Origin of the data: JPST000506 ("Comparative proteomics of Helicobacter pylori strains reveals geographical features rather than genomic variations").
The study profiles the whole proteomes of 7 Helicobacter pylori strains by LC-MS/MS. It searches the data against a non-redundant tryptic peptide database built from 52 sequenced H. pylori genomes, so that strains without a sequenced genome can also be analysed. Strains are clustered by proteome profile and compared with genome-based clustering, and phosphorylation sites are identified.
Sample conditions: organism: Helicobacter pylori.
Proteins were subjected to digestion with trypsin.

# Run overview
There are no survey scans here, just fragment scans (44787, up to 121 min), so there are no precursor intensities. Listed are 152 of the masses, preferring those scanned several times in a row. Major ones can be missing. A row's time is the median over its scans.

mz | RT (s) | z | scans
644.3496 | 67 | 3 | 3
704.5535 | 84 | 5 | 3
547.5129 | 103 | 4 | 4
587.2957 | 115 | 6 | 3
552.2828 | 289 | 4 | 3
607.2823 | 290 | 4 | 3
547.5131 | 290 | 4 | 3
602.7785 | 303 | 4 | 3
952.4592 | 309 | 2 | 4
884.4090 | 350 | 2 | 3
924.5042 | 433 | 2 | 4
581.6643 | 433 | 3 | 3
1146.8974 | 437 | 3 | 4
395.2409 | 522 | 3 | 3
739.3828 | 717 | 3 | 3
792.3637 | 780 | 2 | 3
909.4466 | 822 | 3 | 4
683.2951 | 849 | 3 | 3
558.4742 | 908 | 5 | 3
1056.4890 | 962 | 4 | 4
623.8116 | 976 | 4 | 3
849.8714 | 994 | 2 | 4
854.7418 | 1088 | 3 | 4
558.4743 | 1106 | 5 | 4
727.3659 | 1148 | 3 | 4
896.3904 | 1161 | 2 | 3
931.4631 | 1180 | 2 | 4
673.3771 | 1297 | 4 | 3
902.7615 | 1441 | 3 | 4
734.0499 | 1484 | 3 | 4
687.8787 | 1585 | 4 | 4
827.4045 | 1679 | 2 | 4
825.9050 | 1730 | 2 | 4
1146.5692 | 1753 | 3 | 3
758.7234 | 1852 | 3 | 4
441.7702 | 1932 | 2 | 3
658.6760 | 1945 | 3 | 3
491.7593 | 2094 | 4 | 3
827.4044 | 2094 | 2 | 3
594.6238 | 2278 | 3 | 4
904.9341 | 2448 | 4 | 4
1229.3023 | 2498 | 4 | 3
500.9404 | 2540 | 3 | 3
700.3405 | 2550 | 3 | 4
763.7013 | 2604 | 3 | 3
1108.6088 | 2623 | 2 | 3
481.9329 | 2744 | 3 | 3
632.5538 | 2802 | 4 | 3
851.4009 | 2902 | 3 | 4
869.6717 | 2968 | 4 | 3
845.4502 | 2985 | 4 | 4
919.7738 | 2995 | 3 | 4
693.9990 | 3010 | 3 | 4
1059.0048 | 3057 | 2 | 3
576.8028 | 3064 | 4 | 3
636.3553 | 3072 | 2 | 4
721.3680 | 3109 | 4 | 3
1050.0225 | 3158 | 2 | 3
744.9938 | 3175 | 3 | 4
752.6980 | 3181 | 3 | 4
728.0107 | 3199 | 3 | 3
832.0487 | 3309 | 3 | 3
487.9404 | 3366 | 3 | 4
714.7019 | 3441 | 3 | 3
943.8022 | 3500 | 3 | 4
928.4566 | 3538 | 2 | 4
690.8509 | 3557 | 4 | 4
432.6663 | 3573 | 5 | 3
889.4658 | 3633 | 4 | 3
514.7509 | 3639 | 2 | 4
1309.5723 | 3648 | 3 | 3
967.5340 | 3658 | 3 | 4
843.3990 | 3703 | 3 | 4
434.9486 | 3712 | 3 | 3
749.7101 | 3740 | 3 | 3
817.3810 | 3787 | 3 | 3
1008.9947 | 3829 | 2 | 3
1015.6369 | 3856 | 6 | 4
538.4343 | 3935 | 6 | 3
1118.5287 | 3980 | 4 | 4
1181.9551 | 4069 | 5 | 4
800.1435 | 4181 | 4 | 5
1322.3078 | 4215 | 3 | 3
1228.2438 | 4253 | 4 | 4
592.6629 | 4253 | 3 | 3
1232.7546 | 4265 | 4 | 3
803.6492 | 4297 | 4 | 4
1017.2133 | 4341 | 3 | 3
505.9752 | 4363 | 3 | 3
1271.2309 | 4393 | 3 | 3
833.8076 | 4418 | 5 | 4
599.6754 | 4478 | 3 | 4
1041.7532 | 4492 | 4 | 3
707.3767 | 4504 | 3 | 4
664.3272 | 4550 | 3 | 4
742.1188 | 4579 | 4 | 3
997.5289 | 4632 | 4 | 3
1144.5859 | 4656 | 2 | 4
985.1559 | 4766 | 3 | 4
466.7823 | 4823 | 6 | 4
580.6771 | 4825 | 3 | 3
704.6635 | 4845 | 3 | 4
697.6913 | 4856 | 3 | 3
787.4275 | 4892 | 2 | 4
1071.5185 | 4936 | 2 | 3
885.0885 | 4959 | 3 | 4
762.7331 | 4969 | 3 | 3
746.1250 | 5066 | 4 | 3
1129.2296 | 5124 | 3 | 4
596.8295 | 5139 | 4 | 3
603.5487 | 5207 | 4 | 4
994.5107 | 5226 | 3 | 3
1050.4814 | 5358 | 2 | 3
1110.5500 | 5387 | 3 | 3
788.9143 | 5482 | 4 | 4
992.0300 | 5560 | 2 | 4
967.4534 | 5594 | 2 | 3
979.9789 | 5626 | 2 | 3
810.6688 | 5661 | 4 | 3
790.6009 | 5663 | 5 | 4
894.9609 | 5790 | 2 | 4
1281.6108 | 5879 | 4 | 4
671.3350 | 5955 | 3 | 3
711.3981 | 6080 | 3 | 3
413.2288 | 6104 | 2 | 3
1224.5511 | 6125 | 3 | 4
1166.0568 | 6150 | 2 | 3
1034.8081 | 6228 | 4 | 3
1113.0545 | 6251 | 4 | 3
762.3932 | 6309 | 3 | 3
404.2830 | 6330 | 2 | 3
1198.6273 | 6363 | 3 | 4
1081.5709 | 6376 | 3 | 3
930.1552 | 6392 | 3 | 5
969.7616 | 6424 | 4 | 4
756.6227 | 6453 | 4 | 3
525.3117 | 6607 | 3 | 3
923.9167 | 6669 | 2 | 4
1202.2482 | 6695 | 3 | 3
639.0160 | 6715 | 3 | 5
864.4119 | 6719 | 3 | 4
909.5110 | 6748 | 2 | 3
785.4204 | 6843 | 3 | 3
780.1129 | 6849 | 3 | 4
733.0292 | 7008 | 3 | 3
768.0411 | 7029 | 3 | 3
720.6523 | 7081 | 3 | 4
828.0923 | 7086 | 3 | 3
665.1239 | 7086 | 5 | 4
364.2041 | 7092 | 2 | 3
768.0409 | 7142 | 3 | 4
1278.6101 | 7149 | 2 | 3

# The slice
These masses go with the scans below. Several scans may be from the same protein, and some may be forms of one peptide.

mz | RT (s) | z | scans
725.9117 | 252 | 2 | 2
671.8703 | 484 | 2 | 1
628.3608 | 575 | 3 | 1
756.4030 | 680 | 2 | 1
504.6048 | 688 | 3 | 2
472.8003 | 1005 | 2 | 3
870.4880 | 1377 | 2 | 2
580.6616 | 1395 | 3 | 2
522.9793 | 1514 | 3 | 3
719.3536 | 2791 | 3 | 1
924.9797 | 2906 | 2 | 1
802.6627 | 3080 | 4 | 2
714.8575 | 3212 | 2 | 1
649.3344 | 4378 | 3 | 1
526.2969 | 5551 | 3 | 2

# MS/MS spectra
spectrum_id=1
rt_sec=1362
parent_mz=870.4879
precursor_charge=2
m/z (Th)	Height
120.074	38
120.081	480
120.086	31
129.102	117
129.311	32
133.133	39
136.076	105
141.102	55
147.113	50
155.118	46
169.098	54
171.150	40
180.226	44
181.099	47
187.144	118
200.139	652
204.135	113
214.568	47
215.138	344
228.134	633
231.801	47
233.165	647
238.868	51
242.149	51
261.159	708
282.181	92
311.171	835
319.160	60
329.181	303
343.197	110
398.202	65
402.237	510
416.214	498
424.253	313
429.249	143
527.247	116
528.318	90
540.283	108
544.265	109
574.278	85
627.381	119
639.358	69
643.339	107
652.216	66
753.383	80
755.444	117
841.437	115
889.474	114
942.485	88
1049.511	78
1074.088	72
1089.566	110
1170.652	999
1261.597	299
Ions assigned:
y1: 147.113
y2: 204.135
y3: 319.160
y4: 416.214
y5: 544.265
y6: 643.339
y8: 889.474
y11: 1170.652
b2: 228.134
b3: 329.181
y1-H2O: 129.102
y4-H2O: 398.202
y5-NH3: 527.247
b3-H2O: 311.171
b4-H2O: 424.253
a2: 200.139
PA-CO internal: 141.102
PA internal: 169.098
IT-CO internal: 187.144
IT internal: 215.138
IF-CO internal: 233.165
LQ internal: 242.149
IF internal: 261.159
PAI internal: 282.181
TLQ internal: 343.197
PAIF internal: 429.249
PAIFV internal: 528.318
PAIFVV internal: 627.381
Imm-F: 120.081
Possible sequences: {"NITLQPAIFVVQPDGK": 0.99}
Source protein: Sodium:calcium antiporter (BB468_04475, A0AB36S3F7)

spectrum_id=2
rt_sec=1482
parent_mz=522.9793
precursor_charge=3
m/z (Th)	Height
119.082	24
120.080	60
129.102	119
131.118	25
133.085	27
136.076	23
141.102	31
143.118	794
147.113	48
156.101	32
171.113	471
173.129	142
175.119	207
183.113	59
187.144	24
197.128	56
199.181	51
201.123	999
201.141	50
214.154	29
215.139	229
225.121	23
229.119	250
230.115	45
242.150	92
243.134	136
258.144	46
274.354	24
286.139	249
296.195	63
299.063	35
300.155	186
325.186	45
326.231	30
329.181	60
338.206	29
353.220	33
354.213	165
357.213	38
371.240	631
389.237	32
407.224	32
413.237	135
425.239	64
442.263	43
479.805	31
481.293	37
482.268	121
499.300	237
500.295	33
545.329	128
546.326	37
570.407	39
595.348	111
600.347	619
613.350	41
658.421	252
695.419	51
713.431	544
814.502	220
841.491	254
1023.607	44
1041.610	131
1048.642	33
Ions assigned:
y1: 175.119
y3: 371.240
y4: 499.300
y5: 600.347
y6: 713.431
y7: 841.491
y9: 1041.610
b2: 171.113
b3: 300.155
b4: 413.237
b6: 613.350
y3-NH3: 354.213
y4-H2O: 481.293
y4-NH3: 482.268
y6-H2O: 695.419
y9-H2O: 1023.607
b6-H2O: 595.348
a2: 143.118
LS-CO internal: 173.129
LS-H2O internal: 183.113
LT-CO internal: 187.144
PV internal: 197.128
LS internal: 201.123
LQ-CO internal: 214.154
LT internal: 215.139
EL-H2O internal: 225.121
TQ internal: 230.115
LQ internal: 242.150
EL internal: 243.134
QPV internal: 325.186
SLQ internal: 329.181
LSLQ internal: 442.263
y4 isotope: 500.295
Possible sequences: {"AVELLSLQLTQPVR": 0.99}
Source protein: Malonyl CoA-acyl carrier protein transacylase (fabD, A0ABD6HIH2)
Further peaks fit a co-eluting peptide: DLGVLGVLEK [z=2] - y1 147.113, b2 229.119, b3 286.139, y3 389.237, y5 545.329, y6 658.421, y8 814.502

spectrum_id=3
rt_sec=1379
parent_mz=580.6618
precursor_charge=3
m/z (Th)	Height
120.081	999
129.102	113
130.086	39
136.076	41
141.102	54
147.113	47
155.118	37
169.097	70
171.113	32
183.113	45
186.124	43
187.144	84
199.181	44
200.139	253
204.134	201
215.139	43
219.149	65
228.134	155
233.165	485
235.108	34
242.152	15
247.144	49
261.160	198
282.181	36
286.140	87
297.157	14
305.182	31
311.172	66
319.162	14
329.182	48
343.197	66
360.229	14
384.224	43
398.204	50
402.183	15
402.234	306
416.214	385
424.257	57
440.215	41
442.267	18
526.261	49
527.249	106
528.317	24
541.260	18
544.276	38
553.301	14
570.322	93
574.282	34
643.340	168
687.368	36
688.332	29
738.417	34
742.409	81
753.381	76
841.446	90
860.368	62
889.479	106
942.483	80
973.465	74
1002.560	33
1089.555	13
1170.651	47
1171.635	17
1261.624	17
The same neutral mass as scan 1, at another charge and at about the same time. Shared peaks include scan 1's y1, y2, y3, y4, y5, y6, y8 and y11.
Ions assigned:
y1: 147.113
y2: 204.134
y3: 319.162
y4: 416.214
y5: 544.276
y6: 643.340
y7: 742.409
y8: 889.479
y9: 1002.560
y11: 1170.651
b2: 228.134
b3: 329.182
b4: 442.267
b5: 570.322
b7: 738.417
y1-H2O: 129.102
y1-NH3: 130.086
y2-H2O: 186.124
y4-H2O: 398.204
y5-H2O: 526.261
y5-NH3: 527.249
b3-H2O: 311.172
b4-H2O: 424.257
b5-NH3: 553.301
a2: 200.139
PA-CO internal: 141.102
PA internal: 169.097
IT-CO internal: 187.144
IT internal: 215.139
FV-CO internal: 219.149
IF-CO internal: 233.165
LQ internal: 242.152
FV internal: 247.144
IF internal: 261.160
PAI internal: 282.181
QPA internal: 297.157
TLQ internal: 343.197
IFV internal: 360.229
VQPD internal: 440.215
PAIFV internal: 528.317
Imm-F: 120.081
y11 isotope: 1171.635
Possible sequences: {"NITLQPAIFVVQPDGK": 0.99}
Source protein: Sodium:calcium antiporter (BB468_04475, A0AB36S3F7)

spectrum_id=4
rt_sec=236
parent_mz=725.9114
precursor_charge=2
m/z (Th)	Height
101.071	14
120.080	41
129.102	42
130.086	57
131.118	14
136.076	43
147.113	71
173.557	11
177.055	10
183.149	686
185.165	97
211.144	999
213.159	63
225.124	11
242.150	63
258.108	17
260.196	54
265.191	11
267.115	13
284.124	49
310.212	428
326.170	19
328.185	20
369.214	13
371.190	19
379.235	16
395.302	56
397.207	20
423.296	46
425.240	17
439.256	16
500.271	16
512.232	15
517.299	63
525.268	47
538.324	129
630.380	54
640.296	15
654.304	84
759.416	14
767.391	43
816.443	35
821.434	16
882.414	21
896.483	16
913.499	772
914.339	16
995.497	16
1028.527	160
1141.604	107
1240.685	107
Ions assigned:
y1: 147.113
y2: 260.196
y4: 517.299
y5: 630.380
y6: 759.416
y7: 816.443
y8: 913.499
y9: 1028.527
y10: 1141.604
y11: 1240.685
b2: 211.144
b3: 310.212
b4: 423.296
b5: 538.324
b8: 821.434
y1-H2O: 129.102
y1-NH3: 130.086
y4-NH3: 500.271
y8-NH3: 896.483
a2: 183.149
a4: 395.302
LV-CO internal: 185.165
LV internal: 213.159
IQ internal: 242.150
QE internal: 258.108
PGE internal: 284.124
LDP internal: 326.170
VLD internal: 328.185
EIQ internal: 371.190
PGEI internal: 397.207
VLDP internal: 425.240
PGEIQ internal: 525.268
PGEIQE internal: 654.304
Imm-Q: 101.071
Possible sequences: {"PLVLDPGEIQELK": 0.99}
Source protein: Oxidoreductase (B0X64_08075, A0A2A6YLP3)

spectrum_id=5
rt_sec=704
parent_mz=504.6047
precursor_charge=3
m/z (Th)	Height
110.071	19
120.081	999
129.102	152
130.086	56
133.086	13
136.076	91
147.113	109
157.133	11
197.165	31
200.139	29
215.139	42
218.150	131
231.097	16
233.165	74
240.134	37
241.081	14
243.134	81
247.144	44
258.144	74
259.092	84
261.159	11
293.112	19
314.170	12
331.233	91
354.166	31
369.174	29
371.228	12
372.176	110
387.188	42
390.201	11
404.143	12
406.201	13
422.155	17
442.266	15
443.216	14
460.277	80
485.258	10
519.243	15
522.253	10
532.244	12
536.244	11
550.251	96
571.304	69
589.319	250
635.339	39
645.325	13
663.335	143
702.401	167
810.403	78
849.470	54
Ions assigned:
y1: 147.113
y2: 218.150
y3: 331.233
y4: 460.277
y5: 589.319
y6: 702.401
y7: 849.470
b2: 258.144
b3: 387.188
b4: 550.251
b5: 663.335
b6: 810.403
y1-H2O: 129.102
y1-NH3: 130.086
y2-H2O: 200.139
y4-H2O: 442.266
y5-H2O: 571.304
b2-H2O: 240.134
b3-H2O: 369.174
b4-H2O: 532.244
b5-H2O: 645.325
a4: 522.253
a5: 635.339
IE-CO internal: 215.139
EE-CO internal: 231.097
LF-CO internal: 233.165
EE-H2O internal: 241.081
IE internal: 243.134
EE internal: 259.092
LF internal: 261.159
EY internal: 293.112
ELA internal: 314.170
IEE-H2O internal: 354.166
IEE internal: 372.176
FIE internal: 390.201
EEY-H2O internal: 404.143
EYL internal: 406.201
EEY internal: 422.155
EELA internal: 443.216
IEEL internal: 485.258
FIEE internal: 519.243
Imm-F: 120.081
Imm-Y: 136.076
Possible sequences: {"KEEYLFIEELAK": 0.99}
Source protein: a variant or close relative of GMP reductase (guaC, O25525)

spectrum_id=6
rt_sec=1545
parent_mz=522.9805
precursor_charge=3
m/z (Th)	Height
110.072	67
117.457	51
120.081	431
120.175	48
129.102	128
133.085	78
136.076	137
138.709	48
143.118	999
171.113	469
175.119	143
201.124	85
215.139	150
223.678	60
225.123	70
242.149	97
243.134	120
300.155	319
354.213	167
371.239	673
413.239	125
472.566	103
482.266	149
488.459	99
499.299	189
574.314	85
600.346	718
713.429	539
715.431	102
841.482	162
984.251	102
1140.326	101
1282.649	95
Same precursor as scan 2. Recurring here: scan 2's b3, b4, y1, y3, y4, y5, y6 and y7.
Ions assigned:
y1: 175.119
y3: 371.239
y4: 499.299
y5: 600.346
y6: 713.429
y7: 841.482
b2: 171.113
b3: 300.155
b4: 413.239
y3-NH3: 354.213
a2: 143.118
LS internal: 201.124
LT internal: 215.139
EL-H2O internal: 225.123
LQ internal: 242.149
EL internal: 243.134
Possible sequences: {"AVELLSLQLTQPVR": 0.99}
Source protein: Malonyl CoA-acyl carrier protein transacylase (fabD, A0ABD6HIH2)

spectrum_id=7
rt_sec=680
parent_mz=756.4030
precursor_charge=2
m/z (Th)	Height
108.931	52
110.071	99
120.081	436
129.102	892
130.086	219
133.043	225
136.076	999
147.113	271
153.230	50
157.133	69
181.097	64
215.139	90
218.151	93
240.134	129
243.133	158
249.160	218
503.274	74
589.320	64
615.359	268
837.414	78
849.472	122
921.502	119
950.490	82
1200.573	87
Same neutral mass as scan 5, at another charge and at about the same time. The peaks in common include that scan's y1, y2, y5 and y7.
Ions assigned:
y1: 147.113
y2: 218.151
y5: 589.320
y7: 849.472
y1-H2O: 129.102
y1-NH3: 130.086
b2-H2O: 240.134
IE-CO internal: 215.139
IE internal: 243.133
Imm-F: 120.081
Imm-Y: 136.076
Possible sequences: {"KEEYLFIEELAK": 0.90}
Source protein: a variant or close relative of GMP reductase (guaC, O25525)

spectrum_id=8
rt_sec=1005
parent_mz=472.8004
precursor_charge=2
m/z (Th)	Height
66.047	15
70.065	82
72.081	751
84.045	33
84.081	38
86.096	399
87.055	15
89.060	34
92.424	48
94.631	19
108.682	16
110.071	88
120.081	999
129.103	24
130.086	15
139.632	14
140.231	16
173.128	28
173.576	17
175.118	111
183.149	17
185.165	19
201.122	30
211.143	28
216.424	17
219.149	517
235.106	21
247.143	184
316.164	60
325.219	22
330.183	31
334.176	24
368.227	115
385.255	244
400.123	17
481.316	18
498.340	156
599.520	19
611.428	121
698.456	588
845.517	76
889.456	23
Ions assigned:
y1: 175.118
y3: 385.255
y4: 498.340
y5: 611.428
y6: 698.456
y7: 845.517
b2: 247.143
b3: 334.176
y3-NH3: 368.227
y4-NH3: 481.316
b3-H2O: 316.164
a2: 219.149
SL-CO internal: 173.128
LP-CO internal: 183.149
SL internal: 201.122
LP internal: 211.143
FS internal: 235.106
Imm-P: 70.065
Imm-V: 72.081
Imm-L/I: 86.096
Imm-F: 120.081
Possible sequences: {"VFSLLPLR": 0.99}
Source protein: Oxidoreductase (B0X64_08075, A0A2A6YLP3)

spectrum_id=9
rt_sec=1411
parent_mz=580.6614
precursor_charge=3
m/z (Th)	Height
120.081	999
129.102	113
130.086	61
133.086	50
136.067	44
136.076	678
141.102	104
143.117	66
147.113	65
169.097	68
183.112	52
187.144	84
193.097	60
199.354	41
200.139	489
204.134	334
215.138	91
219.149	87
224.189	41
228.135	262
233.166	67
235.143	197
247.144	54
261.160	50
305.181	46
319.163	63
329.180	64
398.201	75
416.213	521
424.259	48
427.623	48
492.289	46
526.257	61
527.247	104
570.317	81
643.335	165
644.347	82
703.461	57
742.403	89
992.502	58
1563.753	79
Same neutral mass as scan 1, at another charge. Shared peaks include that scan's b2, b3, y1, y2, y3, y4 and y6.
Ions assigned:
y1: 147.113
y2: 204.134
y3: 319.163
y4: 416.213
y6: 643.335
y7: 742.403
b2: 228.135
b3: 329.180
b5: 570.317
y1-H2O: 129.102
y1-NH3: 130.086
y4-H2O: 398.201
y5-H2O: 526.257
y5-NH3: 527.247
b4-H2O: 424.259
a2: 200.139
PA-CO internal: 141.102
PA internal: 169.097
IT-CO internal: 187.144
IT internal: 215.138
FV-CO internal: 219.149
IF-CO internal: 233.166
FV internal: 247.144
IF internal: 261.160
Imm-F: 120.081
y6 isotope: 644.347
Possible sequences: {"NITLQPAIFVVQPDGK": 0.99}
Source protein: Sodium:calcium antiporter (BB468_04475, A0AB36S3F7)

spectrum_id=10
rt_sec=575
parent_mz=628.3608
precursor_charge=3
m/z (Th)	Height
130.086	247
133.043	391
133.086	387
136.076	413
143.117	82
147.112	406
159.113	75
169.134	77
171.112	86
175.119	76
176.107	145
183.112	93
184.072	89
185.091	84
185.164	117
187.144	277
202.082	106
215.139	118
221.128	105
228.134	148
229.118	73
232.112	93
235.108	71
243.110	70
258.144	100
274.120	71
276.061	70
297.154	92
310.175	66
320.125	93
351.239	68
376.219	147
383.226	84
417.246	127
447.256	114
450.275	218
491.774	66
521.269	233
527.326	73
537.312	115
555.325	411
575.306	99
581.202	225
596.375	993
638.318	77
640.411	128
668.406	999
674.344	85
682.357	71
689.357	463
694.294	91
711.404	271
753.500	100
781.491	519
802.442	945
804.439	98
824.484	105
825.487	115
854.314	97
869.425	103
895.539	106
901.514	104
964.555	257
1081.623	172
Ions assigned:
y1: 147.112
y3: 376.219
y4: 447.256
y5: 575.306
y6: 689.357
y7: 802.442
y8: 901.514
b5: 555.325
b6: 668.406
b7: 781.491
b8: 895.539
b10: 1081.623
y1-NH3: 130.086
y2-NH3: 258.144
b3-H2O++: 175.119
b4-H2O: 450.275
b5-H2O: 537.312
b9-H2O: 964.555
a5: 527.326
a6: 640.411
a7: 753.500
NS-H2O internal: 184.072
NS internal: 202.082
LN internal: 228.134
NQ internal: 243.110
Possible sequences: {"RIPTSLLNSVINQATQK": 0.99}
Source protein: GTPase Der (der, O25505)

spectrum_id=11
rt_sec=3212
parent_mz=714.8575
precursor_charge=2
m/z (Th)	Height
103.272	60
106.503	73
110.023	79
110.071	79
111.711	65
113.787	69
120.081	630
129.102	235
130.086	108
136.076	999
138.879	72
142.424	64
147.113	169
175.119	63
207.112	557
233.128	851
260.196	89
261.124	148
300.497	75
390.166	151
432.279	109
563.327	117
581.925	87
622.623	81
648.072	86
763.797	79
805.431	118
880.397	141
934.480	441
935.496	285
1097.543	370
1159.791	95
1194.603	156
Ions assigned:
y1: 147.113
y2: 260.196
y4: 432.279
y5: 563.327
y7: 805.431
y8: 934.480
y9: 1097.543
y10: 1194.603
y1-H2O: 129.102
y1-NH3: 130.086
a2: 207.112
PY-CO internal: 233.128
PY internal: 261.124
PYE internal: 390.166
Imm-Y: 136.076
y8 isotope: 935.496
Possible sequences: {"YAPYEEIMATLK": 0.99}
Source protein: a variant or close relative of GTPase Der (der, O25505)

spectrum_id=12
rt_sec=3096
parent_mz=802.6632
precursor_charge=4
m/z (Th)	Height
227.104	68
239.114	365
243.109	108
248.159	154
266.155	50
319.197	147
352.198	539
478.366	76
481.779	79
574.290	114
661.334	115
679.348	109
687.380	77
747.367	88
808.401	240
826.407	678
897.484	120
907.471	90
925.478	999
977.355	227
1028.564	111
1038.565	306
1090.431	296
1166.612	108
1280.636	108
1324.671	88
Ions assigned:
y2: 248.159
y3: 319.197
y8: 747.367
b2: 239.114
b3: 352.198
b6: 679.348
b7: 826.407
b8: 925.478
b9: 1038.565
b11: 1166.612
b12: 1280.636
b6-H2O: 661.334
b7-H2O: 808.401
b8-H2O: 907.471
a8: 897.484
PE internal: 227.104
AGN internal: 243.109
PETFV internal: 574.290
PETFVI internal: 687.380
Possible sequences: {"THLPETFVIAGNVGTPEAVRELENAGADATK": 0.90}
Source protein: GMP reductase (guaC, O25525)

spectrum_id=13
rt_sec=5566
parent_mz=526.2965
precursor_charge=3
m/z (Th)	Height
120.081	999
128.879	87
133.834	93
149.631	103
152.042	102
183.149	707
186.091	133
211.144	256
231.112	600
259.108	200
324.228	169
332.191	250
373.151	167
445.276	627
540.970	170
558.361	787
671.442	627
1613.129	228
Ions assigned:
y3: 332.191
y4: 445.276
y5: 558.361
y6: 671.442
b2-H2O: 259.108
b3-H2O: 373.151
PL-CO internal: 183.149
NA internal: 186.091
PL internal: 211.144
PLI internal: 324.228
Imm-F: 120.081
Possible sequences: {"EFNFLGTPLILNAK": 0.90}
Source protein: GTPase Der (der, O25505)

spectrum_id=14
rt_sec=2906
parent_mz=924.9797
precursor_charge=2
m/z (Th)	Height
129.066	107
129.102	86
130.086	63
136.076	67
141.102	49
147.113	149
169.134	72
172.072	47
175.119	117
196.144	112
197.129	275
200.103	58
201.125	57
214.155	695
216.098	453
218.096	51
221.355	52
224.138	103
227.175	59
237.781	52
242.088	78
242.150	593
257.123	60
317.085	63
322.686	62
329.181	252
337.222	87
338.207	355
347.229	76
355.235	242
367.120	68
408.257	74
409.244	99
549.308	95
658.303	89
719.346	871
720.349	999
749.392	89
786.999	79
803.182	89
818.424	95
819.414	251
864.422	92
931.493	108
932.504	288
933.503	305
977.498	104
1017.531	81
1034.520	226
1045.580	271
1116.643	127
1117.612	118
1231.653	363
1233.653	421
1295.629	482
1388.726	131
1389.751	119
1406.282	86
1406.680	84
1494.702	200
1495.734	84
Ions assigned:
y1: 147.113
y3: 347.229
y5: 549.308
y7: 749.392
y8: 864.422
y9: 977.498
y10: 1034.520
y13: 1295.629
b2: 242.150
b3: 355.235
y1-H2O: 129.102
y1-NH3: 130.086
b2-H2O: 224.138
b3-H2O: 337.222
b3-NH3: 338.207
b4-H2O: 408.257
b4-NH3: 409.244
a2: 214.155
AQG internal: 257.123
Possible sequences: {"QILAQGGFGLDEAMASIK": 0.99}
Source protein: Oxidoreductase (B0X64_08075, A0A2A6YLP3)

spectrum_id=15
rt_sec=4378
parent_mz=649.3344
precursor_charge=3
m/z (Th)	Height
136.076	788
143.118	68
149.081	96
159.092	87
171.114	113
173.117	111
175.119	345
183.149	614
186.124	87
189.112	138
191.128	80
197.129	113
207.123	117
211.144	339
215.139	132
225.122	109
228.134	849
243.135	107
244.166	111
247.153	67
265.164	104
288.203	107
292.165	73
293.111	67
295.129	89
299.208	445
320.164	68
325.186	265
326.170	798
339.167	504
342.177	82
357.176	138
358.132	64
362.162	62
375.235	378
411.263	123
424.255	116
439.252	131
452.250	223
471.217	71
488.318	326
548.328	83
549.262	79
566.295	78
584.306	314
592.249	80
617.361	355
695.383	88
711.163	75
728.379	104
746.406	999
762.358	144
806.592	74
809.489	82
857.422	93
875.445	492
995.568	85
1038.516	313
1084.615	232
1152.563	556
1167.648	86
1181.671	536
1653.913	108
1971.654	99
Ions assigned:
y1: 175.119
y2: 288.203
y3: 375.235
y4: 488.318
y5: 617.361
y6: 746.406
y7: 875.445
y8: 1038.516
y9: 1152.563
b2: 243.135
b3: 357.176
b5: 584.306
y7-H2O: 857.422
b2-H2O: 225.122
b3-H2O: 339.167
b4-H2O: 452.250
b5-H2O: 566.295
a2: 215.139
PL-CO internal: 183.149
PL internal: 211.144
LN internal: 228.134
YE internal: 293.111
LNP internal: 325.186
NLN internal: 342.177
Imm-Y: 136.076
Possible sequences: {"ELNLNPLNYEEELSLR": 0.99}
Source protein: Epoxyqueuosine reductase QueH (queH, O24926)

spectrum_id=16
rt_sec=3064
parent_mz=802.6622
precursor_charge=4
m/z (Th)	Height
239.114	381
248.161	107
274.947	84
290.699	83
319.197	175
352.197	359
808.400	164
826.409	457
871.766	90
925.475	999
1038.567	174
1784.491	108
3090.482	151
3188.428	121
The same precursor as scan 12. Recurring here: that scan's b2, b3, b7, b8, b9, y2 and y3.
Ions assigned:
y2: 248.161
y3: 319.197
b2: 239.114
b3: 352.197
b7: 826.409
b8: 925.475
b9: 1038.567
b7-H2O: 808.400
Possible sequences: {"THLPETFVIAGNVGTPEAVRELENAGADATK": 0.60, "other": 0.40}
Source protein: GMP reductase (guaC, O25525), if the peptide is right

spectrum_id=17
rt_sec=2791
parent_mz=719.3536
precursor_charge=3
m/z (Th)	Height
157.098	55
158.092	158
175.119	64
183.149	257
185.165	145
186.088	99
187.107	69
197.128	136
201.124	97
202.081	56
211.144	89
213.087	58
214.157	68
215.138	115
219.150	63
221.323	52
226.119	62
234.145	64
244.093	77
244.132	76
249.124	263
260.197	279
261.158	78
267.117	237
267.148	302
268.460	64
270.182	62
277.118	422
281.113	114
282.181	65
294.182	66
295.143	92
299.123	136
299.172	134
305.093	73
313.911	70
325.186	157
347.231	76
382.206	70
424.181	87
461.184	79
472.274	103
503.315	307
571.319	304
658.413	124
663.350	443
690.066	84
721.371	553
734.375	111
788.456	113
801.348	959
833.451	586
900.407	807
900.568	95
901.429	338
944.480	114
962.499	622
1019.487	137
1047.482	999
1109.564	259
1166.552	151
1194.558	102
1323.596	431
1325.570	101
Ions assigned:
y2: 260.197
y5: 503.315
y6: 663.350
y8: 833.451
y9: 962.499
y10: 1109.564
b2: 202.081
b7: 801.348
b8: 900.407
b9: 1047.482
b10: 1194.558
b11: 1323.596
y4-NH3++: 215.138
y9-H2O: 944.480
a9: 1019.487
a10: 1166.552
SV internal: 187.107
GSV-H2O internal: 226.119
GSV internal: 244.132
FE-CO internal: 249.124
FF-CO internal: 267.148
FE internal: 277.118
FF internal: 295.143
C(+57.02)GS internal: 305.093
FFE internal: 424.181
Possible sequences: {"SNNDRVDVFFELGC(+57.02)GSVLK": 0.99}
Source protein: Malonyl CoA-acyl carrier protein transacylase (fabD, A0ABD6HIH2)

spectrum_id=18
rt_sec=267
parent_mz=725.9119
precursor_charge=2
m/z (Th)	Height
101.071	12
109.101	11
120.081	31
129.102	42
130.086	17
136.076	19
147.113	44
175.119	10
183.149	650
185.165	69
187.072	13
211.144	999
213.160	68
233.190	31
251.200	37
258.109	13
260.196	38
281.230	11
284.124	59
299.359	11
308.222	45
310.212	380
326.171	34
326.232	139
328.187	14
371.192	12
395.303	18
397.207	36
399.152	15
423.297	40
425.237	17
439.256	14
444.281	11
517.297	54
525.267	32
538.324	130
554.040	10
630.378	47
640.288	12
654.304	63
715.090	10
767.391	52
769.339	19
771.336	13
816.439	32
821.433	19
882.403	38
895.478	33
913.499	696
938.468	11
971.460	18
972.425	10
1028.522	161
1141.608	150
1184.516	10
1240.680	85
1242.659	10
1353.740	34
Same precursor as scan 4. Shared peaks include scan 4's y2, y4, y5, y7, y8, y9, y10 and y11.
Ions assigned:
y1: 147.113
y2: 260.196
y4: 517.297
y5: 630.378
y7: 816.439
y8: 913.499
y9: 1028.522
y10: 1141.608
y11: 1240.680
b2: 211.144
b3: 310.212
b4: 423.297
b5: 538.324
b8: 821.433
y1-H2O: 129.102
y1-NH3: 130.086
y8-H2O: 895.478
a2: 183.149
a4: 395.303
LV-CO internal: 185.165
GE internal: 187.072
LV internal: 213.160
QE internal: 258.109
PGE internal: 284.124
LDP internal: 326.171
VLD internal: 328.187
EIQ internal: 371.192
PGEI internal: 397.207
DPGE internal: 399.152
VLDP internal: 425.237
PGEIQ internal: 525.267
PGEIQE internal: 654.304
Imm-Q: 101.071
Possible sequences: {"PLVLDPGEIQELK": 0.99}
Source protein: Oxidoreductase (B0X64_08075, A0A2A6YLP3)

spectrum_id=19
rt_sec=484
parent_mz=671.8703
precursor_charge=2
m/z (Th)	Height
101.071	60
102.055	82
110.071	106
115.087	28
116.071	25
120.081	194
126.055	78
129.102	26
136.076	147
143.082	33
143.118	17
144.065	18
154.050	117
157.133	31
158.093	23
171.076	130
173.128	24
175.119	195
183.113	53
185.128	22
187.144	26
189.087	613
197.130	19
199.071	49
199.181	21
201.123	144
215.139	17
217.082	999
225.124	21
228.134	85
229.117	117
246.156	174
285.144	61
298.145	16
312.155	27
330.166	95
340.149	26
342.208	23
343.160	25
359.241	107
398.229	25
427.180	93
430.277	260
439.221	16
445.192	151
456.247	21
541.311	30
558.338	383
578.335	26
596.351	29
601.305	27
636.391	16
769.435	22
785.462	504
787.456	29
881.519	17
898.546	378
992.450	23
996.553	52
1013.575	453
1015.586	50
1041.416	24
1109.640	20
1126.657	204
Ions assigned:
y1: 175.119
y2: 246.156
y3: 359.241
y4: 430.277
y5: 558.338
y7: 785.462
y8: 898.546
y9: 1013.575
y10: 1126.657
b2: 217.082
b3: 330.166
b4: 445.192
y1-NH3: 158.093
y5-NH3: 541.311
y8-NH3: 881.519
y9-NH3: 996.553
y10-NH3: 1109.640
b2-H2O: 199.071
b3-H2O: 312.155
b4-H2O: 427.180
a2: 189.087
AL-CO internal: 157.133
AL internal: 185.128
LD-CO internal: 201.123
LN internal: 228.134
LD internal: 229.117
LDL internal: 342.208
DLN internal: 343.160
LDLN internal: 456.247
Imm-Q: 101.071
Imm-E: 102.055
Possible sequences: {"SELDLNLQALAR": 0.99}
Source protein: Epoxyqueuosine reductase QueH (queH, O24926)

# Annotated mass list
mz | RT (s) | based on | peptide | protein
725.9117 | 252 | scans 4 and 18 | PLVLDPGEIQELK | Oxidoreductase (A0A2A6YLP3)
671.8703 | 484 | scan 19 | SELDLNLQALAR | queH
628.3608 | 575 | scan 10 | RIPTSLLNSVINQATQK | der
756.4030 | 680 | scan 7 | KEEYLFIEELAK | a variant or close relative of guaC
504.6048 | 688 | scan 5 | KEEYLFIEELAK | a variant or close relative of guaC
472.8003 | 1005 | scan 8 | VFSLLPLR | Oxidoreductase (A0A2A6YLP3)
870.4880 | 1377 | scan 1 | NITLQPAIFVVQPDGK | Sodium:calcium antiporter (A0AB36S3F7)
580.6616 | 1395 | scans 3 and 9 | NITLQPAIFVVQPDGK | Sodium:calcium antiporter (A0AB36S3F7)
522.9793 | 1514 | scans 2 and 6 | AVELLSLQLTQPVR | fabD
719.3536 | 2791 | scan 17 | SNNDRVDVFFELGC(+57.02)GSVLK | fabD
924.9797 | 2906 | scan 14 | QILAQGGFGLDEAMASIK | Oxidoreductase (A0A2A6YLP3)
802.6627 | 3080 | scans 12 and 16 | THLPETFVIAGNVGTPEAVRELENAGADATK | guaC
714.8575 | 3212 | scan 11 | YAPYEEIMATLK | a variant or close relative of der
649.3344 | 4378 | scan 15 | ELNLNPLNYEEELSLR | queH
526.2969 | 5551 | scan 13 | EFNFLGTPLILNAK | der

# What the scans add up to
- Scans 2, 6 and 17: 2 peptides of Malonyl CoA-acyl carrier protein transacylase (fabD, A0ABD6HIH2). These scans cover residues 240-253 and 260-278 of its 309 residues.
- Scans 4, 8, 14 and 18: 3 peptides of Oxidoreductase (B0X64_08075, A0A2A6YLP3). These scans cover residues 101-113, 123-130 and 270-287 of its 315 residues.
- Scans 5, 7 and 12: 2 peptides of GMP reductase (guaC, O25525) or of its close relatives. Scan 16 may belong here too.
- Scans 10, 11 and 13: 3 peptides of GTPase Der (der, O25505) or of its close relatives.
- Scans 15 and 19: 2 peptides of Epoxyqueuosine reductase QueH (queH, O24926). These scans cover residues 153-164 and 313-328 of its 368 residues.